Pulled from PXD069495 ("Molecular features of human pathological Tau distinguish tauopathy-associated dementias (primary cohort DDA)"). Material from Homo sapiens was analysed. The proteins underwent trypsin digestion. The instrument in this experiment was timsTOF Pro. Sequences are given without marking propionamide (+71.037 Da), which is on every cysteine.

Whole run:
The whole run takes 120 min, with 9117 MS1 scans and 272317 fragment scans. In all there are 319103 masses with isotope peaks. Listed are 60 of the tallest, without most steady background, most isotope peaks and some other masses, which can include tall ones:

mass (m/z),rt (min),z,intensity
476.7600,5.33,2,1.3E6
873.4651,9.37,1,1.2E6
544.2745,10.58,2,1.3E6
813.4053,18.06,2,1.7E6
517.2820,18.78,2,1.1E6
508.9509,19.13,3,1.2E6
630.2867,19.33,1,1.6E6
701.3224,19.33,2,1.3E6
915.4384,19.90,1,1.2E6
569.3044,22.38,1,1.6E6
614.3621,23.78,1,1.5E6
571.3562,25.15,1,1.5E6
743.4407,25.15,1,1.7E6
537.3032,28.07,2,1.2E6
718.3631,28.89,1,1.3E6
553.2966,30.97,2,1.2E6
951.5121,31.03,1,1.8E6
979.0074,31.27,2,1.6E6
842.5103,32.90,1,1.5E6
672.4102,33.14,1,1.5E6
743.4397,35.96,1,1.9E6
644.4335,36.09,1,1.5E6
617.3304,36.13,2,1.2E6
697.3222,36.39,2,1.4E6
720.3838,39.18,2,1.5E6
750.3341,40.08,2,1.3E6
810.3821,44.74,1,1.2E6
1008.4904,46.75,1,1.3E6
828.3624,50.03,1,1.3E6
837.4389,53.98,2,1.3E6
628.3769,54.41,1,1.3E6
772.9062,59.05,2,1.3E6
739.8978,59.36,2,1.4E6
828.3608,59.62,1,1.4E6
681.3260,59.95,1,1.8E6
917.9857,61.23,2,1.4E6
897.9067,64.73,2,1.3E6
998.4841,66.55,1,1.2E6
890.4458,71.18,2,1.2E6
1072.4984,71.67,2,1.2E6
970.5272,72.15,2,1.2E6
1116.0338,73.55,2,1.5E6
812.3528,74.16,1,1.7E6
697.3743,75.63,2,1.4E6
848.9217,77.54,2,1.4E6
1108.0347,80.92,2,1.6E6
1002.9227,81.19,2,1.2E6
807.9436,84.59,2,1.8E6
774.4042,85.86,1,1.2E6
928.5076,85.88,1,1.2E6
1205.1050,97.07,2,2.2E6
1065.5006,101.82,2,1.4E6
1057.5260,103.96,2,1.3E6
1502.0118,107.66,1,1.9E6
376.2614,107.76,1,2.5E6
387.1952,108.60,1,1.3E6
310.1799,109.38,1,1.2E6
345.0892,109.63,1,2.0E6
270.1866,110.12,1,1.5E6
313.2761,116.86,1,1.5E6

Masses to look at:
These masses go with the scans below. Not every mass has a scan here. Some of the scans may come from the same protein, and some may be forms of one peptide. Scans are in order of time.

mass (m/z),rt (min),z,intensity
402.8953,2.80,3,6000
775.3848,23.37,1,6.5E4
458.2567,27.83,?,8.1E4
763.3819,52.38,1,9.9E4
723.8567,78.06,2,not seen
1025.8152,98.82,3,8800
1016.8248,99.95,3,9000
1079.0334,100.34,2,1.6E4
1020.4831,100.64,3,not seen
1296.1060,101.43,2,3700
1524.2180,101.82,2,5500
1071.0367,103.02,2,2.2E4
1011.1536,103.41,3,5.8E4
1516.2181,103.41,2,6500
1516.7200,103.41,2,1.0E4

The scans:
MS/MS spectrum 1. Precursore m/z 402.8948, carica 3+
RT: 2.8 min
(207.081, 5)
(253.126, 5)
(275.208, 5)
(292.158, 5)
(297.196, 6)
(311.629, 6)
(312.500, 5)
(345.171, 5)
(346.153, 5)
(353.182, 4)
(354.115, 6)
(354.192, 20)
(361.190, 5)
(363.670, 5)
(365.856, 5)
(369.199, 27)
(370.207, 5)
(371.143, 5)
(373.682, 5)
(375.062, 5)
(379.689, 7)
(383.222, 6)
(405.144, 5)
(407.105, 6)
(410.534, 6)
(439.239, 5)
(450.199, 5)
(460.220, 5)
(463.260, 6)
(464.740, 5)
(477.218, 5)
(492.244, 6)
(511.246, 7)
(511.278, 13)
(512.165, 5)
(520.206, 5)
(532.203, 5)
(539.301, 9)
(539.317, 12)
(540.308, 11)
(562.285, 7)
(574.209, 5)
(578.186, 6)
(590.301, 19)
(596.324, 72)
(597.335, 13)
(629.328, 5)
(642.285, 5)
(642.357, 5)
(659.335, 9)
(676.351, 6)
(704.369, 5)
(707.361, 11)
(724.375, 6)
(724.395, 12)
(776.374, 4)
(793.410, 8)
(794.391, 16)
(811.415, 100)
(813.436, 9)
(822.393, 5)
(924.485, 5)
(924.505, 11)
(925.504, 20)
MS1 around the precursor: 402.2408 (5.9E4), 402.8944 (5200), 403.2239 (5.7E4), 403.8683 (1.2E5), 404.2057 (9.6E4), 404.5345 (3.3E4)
Assignment: GKPISQGGIHGR (confidence 0.99)
Source protein: Glutamate dehydrogenase 1, mitochondrial (GLUD1, P00367) (or a close relative)
Annotated peaks: 354.192 b(8)-H2O 2+, 369.199 y(3), 511.278 y(10) 2+, 539.301 y(5), 596.324 y(6), 707.361 y(7)-NH3, 724.395 y(7), 793.410 y(8)-H2O, 794.391 y(8)-NH3, 811.415 y(8), 924.505 y(9)

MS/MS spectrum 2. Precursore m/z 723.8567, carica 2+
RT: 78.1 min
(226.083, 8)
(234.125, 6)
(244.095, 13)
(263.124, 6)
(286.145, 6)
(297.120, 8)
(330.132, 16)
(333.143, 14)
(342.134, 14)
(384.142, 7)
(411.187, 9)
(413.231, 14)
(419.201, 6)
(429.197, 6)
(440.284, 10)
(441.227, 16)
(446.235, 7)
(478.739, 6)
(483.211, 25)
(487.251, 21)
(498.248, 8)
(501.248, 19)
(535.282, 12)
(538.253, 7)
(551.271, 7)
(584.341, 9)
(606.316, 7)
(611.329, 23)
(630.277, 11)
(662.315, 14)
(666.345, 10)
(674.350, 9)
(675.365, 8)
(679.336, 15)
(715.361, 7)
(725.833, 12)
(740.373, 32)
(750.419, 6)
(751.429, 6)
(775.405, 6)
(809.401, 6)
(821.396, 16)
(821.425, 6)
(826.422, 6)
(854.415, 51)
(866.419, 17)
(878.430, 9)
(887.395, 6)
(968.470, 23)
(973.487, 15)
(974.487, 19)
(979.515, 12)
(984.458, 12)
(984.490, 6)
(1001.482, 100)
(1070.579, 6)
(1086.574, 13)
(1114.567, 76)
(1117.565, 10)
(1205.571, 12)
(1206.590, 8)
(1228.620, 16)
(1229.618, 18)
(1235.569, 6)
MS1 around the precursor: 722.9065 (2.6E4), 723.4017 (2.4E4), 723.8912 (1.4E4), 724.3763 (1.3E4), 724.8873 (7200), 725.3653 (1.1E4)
Assignment: GVFHGIENFINEA (confidence 0.99)
Source protein: Glutamate dehydrogenase 1, mitochondrial (GLUD1, P00367) (or a close relative)
Annotated peaks: 226.083 int EN-H2O, 244.095 int EN, 333.143 y(3), 413.231 a(4), 419.201 b(8)-NH3 2+, 429.197 y(4)-NH3, 441.227 b(4), 498.248 b(5), 501.248 b(9) 2+, 611.329 b(6), 679.336 b(12) 2+, 740.373 b(7), 826.422 a(8), 854.415 b(8), 973.487 a(9), 984.458 b(9)-NH3, 1001.482 b(9), 1086.574 a(10), 1114.567 b(10), 1228.620 b(11), 1229.618 b(11) 13C

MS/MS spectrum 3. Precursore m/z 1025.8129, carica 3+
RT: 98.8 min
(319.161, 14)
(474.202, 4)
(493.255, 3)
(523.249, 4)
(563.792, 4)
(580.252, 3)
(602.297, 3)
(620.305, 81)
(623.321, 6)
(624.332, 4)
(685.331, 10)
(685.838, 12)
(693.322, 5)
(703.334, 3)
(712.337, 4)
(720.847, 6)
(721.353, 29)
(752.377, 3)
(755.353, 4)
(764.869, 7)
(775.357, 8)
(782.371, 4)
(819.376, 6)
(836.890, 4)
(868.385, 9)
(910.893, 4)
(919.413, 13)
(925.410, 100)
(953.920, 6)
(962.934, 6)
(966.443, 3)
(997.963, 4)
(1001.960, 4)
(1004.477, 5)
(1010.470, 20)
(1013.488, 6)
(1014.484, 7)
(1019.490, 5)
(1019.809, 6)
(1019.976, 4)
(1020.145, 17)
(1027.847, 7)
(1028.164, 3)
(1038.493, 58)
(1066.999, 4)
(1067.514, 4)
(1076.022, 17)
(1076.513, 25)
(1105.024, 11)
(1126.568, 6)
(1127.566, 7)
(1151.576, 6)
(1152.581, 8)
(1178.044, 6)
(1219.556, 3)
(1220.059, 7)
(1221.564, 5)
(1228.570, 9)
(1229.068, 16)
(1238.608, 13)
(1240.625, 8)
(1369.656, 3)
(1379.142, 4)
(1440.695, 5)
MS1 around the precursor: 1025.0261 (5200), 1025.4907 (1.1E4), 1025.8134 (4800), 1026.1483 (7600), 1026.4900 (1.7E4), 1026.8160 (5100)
Assignment: none found

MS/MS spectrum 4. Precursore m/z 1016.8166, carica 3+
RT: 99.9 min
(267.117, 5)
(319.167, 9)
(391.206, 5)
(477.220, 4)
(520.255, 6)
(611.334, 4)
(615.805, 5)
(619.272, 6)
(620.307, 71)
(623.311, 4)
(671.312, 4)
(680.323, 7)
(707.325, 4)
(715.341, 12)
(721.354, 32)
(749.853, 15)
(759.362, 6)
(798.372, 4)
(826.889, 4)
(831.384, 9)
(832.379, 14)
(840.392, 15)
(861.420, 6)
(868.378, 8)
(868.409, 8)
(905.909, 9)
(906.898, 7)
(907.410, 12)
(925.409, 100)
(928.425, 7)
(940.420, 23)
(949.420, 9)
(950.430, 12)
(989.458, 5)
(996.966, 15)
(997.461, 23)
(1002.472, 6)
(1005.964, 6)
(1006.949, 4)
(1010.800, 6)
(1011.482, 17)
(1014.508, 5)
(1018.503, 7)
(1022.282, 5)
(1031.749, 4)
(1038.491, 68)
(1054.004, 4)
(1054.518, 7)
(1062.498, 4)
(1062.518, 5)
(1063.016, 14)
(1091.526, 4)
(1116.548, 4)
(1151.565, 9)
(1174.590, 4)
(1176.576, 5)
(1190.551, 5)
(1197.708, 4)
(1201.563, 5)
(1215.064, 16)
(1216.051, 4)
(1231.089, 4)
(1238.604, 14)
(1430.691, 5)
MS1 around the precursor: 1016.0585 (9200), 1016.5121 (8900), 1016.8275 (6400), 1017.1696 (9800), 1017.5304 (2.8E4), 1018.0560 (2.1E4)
Assignment: GVFHGIEN(+0.98)FINEASYMSILGM(+15.99)TPGFGDK (confidence 0.85); another sequence or form (confidence 0.15)
Source protein: Glutamate dehydrogenase 1, mitochondrial (GLUD1, P00367)
Annotated peaks: 319.167 y(3), 611.334 b(6), 620.307 y(6), 671.312 b(12)-NH3 2+, 715.341 b(13) 2+, 721.354 y(7), 749.853 b(14)-H2O 2+, 831.384 b(15)-H2O 2+, 840.392 b(15) 2+, 868.378 y(8), 905.909 b(16) 2+, 907.410 y(9)-H2O, 925.409 y(9), 940.420 b(17)-H2O 2+, 949.420 b(17) 2+, 996.966 b(18)-H2O 2+, 997.461 b(18)-NH3 2+, 1002.472 b(9), 1005.964 b(18) 2+, 1010.800 precursor-H2O 3+, 1038.491 y(10), 1054.004 b(19)-NH3 2+, 1062.518 b(19) 2+, 1151.565 y(11), 1215.064 b(22) 2+, 1238.604 y(12)

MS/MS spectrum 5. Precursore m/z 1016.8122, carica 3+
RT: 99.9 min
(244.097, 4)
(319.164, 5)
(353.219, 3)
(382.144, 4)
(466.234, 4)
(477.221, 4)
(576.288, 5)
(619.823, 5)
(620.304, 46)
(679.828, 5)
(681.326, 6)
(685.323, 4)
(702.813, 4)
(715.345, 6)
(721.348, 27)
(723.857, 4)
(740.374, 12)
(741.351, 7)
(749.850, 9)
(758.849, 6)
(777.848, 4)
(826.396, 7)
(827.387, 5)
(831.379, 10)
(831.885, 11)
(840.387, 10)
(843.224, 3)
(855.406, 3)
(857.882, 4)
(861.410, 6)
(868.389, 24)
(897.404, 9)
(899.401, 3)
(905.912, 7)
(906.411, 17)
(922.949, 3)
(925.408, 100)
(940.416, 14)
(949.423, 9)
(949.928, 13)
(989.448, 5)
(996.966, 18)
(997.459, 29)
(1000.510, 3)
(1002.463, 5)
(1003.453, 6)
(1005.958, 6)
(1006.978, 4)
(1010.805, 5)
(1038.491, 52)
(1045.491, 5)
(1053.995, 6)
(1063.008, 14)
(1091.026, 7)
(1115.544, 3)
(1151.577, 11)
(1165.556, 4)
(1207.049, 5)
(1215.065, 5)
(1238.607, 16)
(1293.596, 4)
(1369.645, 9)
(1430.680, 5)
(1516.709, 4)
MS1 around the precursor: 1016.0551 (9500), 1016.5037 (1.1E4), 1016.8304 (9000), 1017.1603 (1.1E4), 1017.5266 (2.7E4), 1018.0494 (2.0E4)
Same precursor as scan 4 and at about the same time. Recurring here: that scan's y(3), y(6), y(7), y(8), y(9), y(10), y(11) and y(12).
Assignment: GVFHGIEN(+0.98)FINEASYMSILGM(+15.99)TPGFGDK (confidence 0.95)
Source protein: Glutamate dehydrogenase 1, mitochondrial (GLUD1, P00367)
Annotated peaks: 319.164 y(3), 382.144 int SYM, 466.234 y(4), 576.288 y(11) 2+, 620.304 y(6), 679.828 b(12) 2+, 685.323 y(13) 2+, 715.345 b(13) 2+, 721.348 y(7), 740.374 b(7), 749.850 b(14)-H2O 2+, 758.849 b(14) 2+, 831.379 b(15)-H2O 2+, 831.885 b(15)-NH3 2+, 840.387 b(15) 2+, 855.406 b(8), 861.410 y(9)-CH4SO, 868.389 y(8), 897.404 b(16)-NH3 2+, 905.912 b(16) 2+, 925.408 y(9), 940.416 b(17)-H2O 2+, 949.423 b(17) 2+, 949.928 b(17) 2+ 13C, 996.966 b(18)-H2O 2+, 997.459 b(18)-NH3 2+, 1002.463 b(9), 1005.958 b(18) 2+, 1010.805 precursor-H2O 3+, 1038.491 y(10), 1053.995 b(19)-NH3 2+, 1091.026 b(20) 2+, 1115.544 b(10), 1151.577 y(11), 1215.065 b(22) 2+, 1238.607 y(12), 1369.645 y(13), 1516.709 b(14)

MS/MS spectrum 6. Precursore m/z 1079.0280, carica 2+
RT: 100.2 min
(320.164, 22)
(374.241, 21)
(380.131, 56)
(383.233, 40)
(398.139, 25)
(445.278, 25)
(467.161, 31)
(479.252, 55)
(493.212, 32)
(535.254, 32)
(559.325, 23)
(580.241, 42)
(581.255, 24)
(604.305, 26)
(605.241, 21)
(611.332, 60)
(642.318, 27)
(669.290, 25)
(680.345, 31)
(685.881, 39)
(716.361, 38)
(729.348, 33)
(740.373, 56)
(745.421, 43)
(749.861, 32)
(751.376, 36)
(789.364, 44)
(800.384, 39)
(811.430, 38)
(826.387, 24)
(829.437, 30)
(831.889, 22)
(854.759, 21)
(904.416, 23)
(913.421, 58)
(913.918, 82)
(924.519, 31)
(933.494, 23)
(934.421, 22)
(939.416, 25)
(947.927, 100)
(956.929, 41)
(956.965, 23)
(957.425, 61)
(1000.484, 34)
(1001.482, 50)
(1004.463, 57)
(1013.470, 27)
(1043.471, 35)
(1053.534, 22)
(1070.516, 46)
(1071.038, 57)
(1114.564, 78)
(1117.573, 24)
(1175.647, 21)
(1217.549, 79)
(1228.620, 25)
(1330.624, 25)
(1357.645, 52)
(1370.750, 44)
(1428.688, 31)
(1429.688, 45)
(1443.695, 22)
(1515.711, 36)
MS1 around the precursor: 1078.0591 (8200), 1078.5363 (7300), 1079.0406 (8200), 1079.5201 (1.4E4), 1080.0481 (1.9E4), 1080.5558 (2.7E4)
Compared with scan 2, this peptide measures about 710.34 Da heavier. Shared peaks include scan 2's b(6), b(7), b(9), b(10) and b(11). Shifted by that mass: scan 2's y(3) to 1043.471 (y(9) here).
Assignment: GVFHGIENFINEASYM(+15.99)SIL (confidence 0.99)
Source protein: Glutamate dehydrogenase 1, mitochondrial (GLUD1, P00367) (or a close relative)
Annotated peaks: 398.139 int SYM(+15.99), 479.252 y(4), 611.332 b(6), 642.318 y(5), 729.348 y(6), 740.373 b(7), 800.384 y(7), 904.416 b(16)-H2O 2+, 913.421 b(16) 2+, 913.918 b(16) 2+ 13C, 947.927 b(17)-H2O 2+, 956.929 b(17) 2+, 957.425 b(17) 2+ 13C, 1001.482 b(9), 1004.463 b(18)-H2O 2+, 1013.470 b(18) 2+, 1043.471 y(9), 1070.516 precursor-NH3 2+, 1114.564 b(10), 1228.620 b(11), 1357.645 b(12), 1428.688 b(13), 1429.688 b(13) 13C, 1515.711 b(14)

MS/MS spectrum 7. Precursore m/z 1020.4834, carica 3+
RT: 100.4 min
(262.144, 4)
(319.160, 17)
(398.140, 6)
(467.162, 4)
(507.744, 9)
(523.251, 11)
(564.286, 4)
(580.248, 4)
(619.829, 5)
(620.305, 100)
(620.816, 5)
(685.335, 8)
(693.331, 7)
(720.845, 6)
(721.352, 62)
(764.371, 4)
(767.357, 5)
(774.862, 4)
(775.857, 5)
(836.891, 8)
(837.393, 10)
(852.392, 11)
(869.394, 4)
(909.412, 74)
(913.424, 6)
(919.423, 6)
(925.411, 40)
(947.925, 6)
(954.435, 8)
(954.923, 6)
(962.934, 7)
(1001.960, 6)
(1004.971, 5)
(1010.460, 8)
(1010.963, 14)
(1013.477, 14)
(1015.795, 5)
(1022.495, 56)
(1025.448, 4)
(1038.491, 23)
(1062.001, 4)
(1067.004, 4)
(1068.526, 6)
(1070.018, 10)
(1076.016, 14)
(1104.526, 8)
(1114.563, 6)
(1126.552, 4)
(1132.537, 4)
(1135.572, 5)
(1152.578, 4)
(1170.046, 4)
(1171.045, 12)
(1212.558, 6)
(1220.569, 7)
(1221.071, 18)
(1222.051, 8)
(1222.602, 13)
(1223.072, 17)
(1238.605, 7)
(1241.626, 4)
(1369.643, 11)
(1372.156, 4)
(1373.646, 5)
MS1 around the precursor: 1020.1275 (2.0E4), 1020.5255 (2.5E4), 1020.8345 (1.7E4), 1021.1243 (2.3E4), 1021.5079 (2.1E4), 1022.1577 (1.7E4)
Assignment: no peptide assigned

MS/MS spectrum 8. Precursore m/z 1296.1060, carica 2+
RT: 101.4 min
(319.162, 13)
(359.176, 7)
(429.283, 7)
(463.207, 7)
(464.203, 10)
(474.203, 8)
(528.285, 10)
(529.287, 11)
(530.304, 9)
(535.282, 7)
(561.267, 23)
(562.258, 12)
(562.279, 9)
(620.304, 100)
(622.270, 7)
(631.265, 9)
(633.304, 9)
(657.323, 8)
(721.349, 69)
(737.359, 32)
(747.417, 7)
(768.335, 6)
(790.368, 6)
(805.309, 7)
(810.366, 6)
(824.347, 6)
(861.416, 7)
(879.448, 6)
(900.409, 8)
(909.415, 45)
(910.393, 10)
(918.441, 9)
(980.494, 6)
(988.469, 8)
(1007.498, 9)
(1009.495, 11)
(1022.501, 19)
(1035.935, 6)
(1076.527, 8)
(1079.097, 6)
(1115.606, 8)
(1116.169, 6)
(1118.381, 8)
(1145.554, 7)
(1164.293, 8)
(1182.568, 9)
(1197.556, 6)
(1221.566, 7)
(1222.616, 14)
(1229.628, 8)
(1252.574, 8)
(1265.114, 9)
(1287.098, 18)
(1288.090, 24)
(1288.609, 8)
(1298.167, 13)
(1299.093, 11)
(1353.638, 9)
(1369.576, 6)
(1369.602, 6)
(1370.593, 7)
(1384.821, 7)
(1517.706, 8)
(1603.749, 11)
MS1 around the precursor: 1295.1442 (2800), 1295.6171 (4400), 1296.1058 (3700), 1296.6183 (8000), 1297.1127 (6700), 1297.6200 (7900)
Relative to scan 5, the neutral mass is about 457.22 Da lighter. Shared peaks include that scan's y(3), y(6) and y(7).
Assignment: GIENFINEASYMSILGMTPGFGDK (confidence 0.90)
Source protein: Glutamate dehydrogenase 1, mitochondrial (GLUD1, P00367)
Annotated peaks: 319.162 y(3), 561.267 b(5), 620.304 y(6), 657.323 b(6)-NH3, 721.349 y(7), 900.409 b(8)-NH3, 909.415 y(9), 988.469 b(9), 1022.501 y(10), 1221.566 b(11)-NH3, 1222.616 y(12), 1287.098 precursor-H2O 2+, 1353.638 y(13), 1369.602 b(12), 1370.593 b(12) 13C, 1603.749 y(15)

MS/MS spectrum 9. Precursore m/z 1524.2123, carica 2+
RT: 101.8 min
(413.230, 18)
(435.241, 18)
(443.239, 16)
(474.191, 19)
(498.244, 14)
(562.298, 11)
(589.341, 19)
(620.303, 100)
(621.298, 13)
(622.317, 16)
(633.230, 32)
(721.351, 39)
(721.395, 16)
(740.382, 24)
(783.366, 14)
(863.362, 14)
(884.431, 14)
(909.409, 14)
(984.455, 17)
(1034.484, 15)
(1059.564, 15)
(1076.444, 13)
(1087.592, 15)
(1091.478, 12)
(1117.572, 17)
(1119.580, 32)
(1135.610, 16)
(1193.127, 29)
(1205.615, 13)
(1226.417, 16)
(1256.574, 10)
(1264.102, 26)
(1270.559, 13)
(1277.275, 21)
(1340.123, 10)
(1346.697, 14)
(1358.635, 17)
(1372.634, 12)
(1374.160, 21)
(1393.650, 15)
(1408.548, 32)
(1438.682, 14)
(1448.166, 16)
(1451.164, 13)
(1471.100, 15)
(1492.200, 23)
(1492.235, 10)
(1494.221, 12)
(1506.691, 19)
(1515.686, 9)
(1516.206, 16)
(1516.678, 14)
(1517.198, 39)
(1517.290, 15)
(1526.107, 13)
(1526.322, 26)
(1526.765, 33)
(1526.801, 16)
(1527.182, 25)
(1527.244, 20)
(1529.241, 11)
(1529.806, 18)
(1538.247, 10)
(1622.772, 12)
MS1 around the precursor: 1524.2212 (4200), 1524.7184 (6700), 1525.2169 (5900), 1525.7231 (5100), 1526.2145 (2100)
Compared with scan 8, this peptide measures about 456.21 Da heavier. Shared peaks include scan 8's y(6), y(7) and y(9).
Assignment: GVFHGIENFINEASYM(+15.99)SILGMTPGFGDK (confidence 0.90)
Source protein: Glutamate dehydrogenase 1, mitochondrial (GLUD1, P00367)
Annotated peaks: 498.244 b(5), 620.303 y(6), 721.351 y(7), 909.409 y(9), 984.455 b(9)-NH3, 1117.572 y(11)-H2O, 1372.634 y(25) 2+, 1393.650 b(26) 2+, 1451.164 b(27) 2+

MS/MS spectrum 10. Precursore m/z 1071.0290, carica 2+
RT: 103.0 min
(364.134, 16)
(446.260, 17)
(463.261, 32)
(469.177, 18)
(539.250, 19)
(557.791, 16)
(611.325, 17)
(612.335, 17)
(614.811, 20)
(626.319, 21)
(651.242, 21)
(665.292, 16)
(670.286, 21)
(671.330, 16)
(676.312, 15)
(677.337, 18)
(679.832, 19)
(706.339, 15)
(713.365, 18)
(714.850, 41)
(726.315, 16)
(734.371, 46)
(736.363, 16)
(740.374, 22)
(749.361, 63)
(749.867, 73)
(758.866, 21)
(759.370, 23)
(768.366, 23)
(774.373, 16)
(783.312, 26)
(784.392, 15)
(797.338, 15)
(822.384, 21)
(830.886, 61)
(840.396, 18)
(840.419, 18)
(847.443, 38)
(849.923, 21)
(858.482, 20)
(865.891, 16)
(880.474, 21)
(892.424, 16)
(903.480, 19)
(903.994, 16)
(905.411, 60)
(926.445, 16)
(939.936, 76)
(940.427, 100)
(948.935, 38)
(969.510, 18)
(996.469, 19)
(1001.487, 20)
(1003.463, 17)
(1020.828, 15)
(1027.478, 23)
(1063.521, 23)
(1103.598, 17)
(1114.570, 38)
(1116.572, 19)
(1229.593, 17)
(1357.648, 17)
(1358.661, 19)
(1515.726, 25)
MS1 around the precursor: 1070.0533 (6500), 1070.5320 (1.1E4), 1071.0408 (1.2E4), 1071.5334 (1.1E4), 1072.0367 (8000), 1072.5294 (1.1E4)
Relative to scan 6, the neutral mass is about 16.00 Da lighter. Recurring here: that scan's b(7), b(9), b(10), b(12) and b(14). Shifted by that mass, divided by the ion's charge: scan 6's b(16) 2+ to 905.411, b(17) 2+ to 948.935, y(4) to 463.261, y(5) to 626.319, y(7) to 784.392.
Assignment: GVFHGIENFINEASYMSIL (confidence 0.99)
Source protein: Glutamate dehydrogenase 1, mitochondrial (GLUD1, P00367) (or a close relative)
Annotated peaks: 463.261 y(4), 469.177 int SYMS, 557.791 b(10) 2+, 614.811 b(11) 2+, 626.319 y(5), 706.339 b(13)-NH3 2+, 714.850 b(13) 2+, 740.374 b(7), 749.361 b(14)-H2O 2+, 749.867 b(14)-H2O 2+ 13C, 784.392 y(7), 830.886 b(15)-H2O 2+, 905.411 b(16) 2+, 939.936 b(17)-H2O 2+, 940.427 b(17)-NH3 2+, 948.935 b(17) 2+, 996.469 b(18)-H2O 2+, 1001.487 b(9), 1027.478 y(9), 1114.570 b(10), 1357.648 b(12), 1358.661 b(12) 13C, 1515.726 b(14)

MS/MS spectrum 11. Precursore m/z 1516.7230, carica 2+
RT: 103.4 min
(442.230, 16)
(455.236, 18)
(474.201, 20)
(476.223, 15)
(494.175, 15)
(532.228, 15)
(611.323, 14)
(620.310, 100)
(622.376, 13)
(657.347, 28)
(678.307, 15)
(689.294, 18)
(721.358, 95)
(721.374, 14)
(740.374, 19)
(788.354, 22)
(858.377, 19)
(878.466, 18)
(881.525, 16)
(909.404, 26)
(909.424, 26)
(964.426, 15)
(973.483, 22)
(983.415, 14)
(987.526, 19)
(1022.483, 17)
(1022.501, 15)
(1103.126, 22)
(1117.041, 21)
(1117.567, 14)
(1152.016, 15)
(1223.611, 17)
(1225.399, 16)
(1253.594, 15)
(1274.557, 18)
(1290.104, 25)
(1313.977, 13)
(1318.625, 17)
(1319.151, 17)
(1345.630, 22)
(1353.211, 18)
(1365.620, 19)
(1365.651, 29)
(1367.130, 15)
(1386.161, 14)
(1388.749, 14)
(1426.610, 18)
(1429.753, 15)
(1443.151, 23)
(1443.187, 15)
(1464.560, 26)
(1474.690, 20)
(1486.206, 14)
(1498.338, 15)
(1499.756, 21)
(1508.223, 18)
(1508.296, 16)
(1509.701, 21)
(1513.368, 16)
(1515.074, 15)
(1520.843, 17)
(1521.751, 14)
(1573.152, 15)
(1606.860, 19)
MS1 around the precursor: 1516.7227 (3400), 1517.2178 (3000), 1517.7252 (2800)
Assignment: GVFHGIENFINEASYMSILGMTPGFGDK isolated at M+1 (confidence 0.35); GVFHGIENFIN(+0.98)EASYMSILGMTPGFGDK (confidence 0.05); GVFHGIEN(+0.98)FINEASYMSILGMTPGFGDK (confidence 0.05); another sequence or form (confidence 0.55)
Source protein: Glutamate dehydrogenase 1, mitochondrial (GLUD1, P00367), if the peptide is right
Annotated peaks (first sequence): 474.201 int PGFGD, 611.323 b(6), 620.310 y(6), 721.358 y(7), 740.374 b(7), 909.404 y(9), 1022.501 y(10), 1117.567 y(11)-H2O, 1443.151 b(27) 2+

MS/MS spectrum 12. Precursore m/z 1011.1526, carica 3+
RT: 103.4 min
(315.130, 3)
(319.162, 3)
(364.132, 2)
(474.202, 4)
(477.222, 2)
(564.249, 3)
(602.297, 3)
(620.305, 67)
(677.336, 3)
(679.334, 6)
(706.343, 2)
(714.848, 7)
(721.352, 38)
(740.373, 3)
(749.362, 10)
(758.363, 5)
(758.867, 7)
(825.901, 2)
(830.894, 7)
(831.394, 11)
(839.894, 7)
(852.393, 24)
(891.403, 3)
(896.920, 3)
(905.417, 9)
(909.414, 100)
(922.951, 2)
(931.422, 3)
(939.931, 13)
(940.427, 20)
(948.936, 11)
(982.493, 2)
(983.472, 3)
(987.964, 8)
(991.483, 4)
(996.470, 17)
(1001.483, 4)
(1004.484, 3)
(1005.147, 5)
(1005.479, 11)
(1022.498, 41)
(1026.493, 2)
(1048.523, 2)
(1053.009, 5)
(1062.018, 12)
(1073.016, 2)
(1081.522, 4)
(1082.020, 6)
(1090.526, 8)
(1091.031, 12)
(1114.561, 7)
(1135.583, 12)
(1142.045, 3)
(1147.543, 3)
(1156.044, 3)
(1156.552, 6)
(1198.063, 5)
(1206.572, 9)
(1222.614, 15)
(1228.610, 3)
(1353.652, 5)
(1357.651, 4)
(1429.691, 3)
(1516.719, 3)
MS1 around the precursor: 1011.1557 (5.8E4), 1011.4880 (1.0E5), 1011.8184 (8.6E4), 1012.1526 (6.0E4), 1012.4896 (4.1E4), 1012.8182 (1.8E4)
Relative to scan 9, this peptide measures about 15.97 Da lighter. Recurring here: that scan's y(6), y(7) and y(9).
Assignment: GVFHGIENFINEASYMSILGMTPGFGDK (confidence 0.99)
Source protein: Glutamate dehydrogenase 1, mitochondrial (GLUD1, P00367)
Annotated peaks: 315.130 int NEA, 319.162 y(3), 474.202 int PGFGD, 602.297 y(6)-H2O, 620.305 y(6), 677.336 y(13) 2+, 679.334 b(12) 2+, 706.343 b(13)-NH3 2+, 714.848 b(13) 2+, 721.352 y(7), 740.373 b(7), 749.362 b(14)-H2O 2+, 758.363 b(14) 2+, 758.867 y(14) 2+, 830.894 b(15)-H2O 2+, 831.394 b(15)-H2O 2+ 13C, 839.894 b(15) 2+, 852.393 y(8), 891.403 y(9)-H2O, 905.417 b(16) 2+, 909.414 y(9), 939.931 b(17)-H2O 2+, 940.427 b(17)-NH3 2+, 948.936 b(17) 2+, 983.472 b(9)-H2O, 996.470 b(18)-H2O 2+, 1001.483 b(9), 1004.484 y(10)-H2O, 1005.147 precursor-H2O 3+, 1005.479 b(18) 2+, 1022.498 y(10), 1053.009 b(19)-H2O 2+, 1062.018 b(19) 2+, 1081.522 b(20)-H2O 2+, 1082.020 b(20)-NH3 2+, 1090.526 b(20) 2+, 1091.031 b(20) 2+ 13C, 1114.561 b(10), 1135.583 y(11), 1147.543 b(21)-NH3 2+, 1156.044 b(21) 2+, 1156.552 b(21) 2+ 13C, 1198.063 b(22)-NH3 2+, 1206.572 b(22) 2+, 1222.614 y(12), 1228.610 b(11), 1353.652 y(13), 1357.651 b(12), 1516.719 y(14)

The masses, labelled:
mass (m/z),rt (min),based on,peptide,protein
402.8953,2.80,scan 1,GKPISQGGIHGR,GLUD1 (or a close relative)
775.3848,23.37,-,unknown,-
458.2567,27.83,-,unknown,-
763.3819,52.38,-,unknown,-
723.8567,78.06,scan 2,GVFHGIENFINEA,GLUD1 (or a close relative)
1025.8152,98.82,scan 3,unknown,-
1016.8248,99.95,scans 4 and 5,GVFHGIEN(+0.98)FINEASYMSILGM(+15.99)TPGFGDK,GLUD1
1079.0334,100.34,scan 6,GVFHGIENFINEASYM(+15.99)SIL,GLUD1 (or a close relative)
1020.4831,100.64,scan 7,unknown,-
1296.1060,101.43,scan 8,GIENFINEASYMSILGMTPGFGDK,GLUD1
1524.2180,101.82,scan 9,GVFHGIENFINEASYM(+15.99)SILGMTPGFGDK,GLUD1
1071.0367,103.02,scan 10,GVFHGIENFINEASYMSIL,GLUD1 (or a close relative)
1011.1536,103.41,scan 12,GVFHGIENFINEASYMSILGMTPGFGDK,GLUD1
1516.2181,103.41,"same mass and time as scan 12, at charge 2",GVFHGIENFINEASYMSILGMTPGFGDK,GLUD1
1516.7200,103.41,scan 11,GVFHGIENFINEASYMSILGMTPGFGDK isolated at M+1 (only a guess),"GLUD1, if the peptide is right"

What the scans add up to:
- Scans 1, 2, 4, 5, 6, 8, 9, 10 and 12: 5 peptides of Glutamate dehydrogenase 1, mitochondrial (GLUD1, P00367). These scans cover residues 257-268 and 275-302 of its 558 residues. 3 of the peptides could also come from a close relative. Scan 11 may belong here too.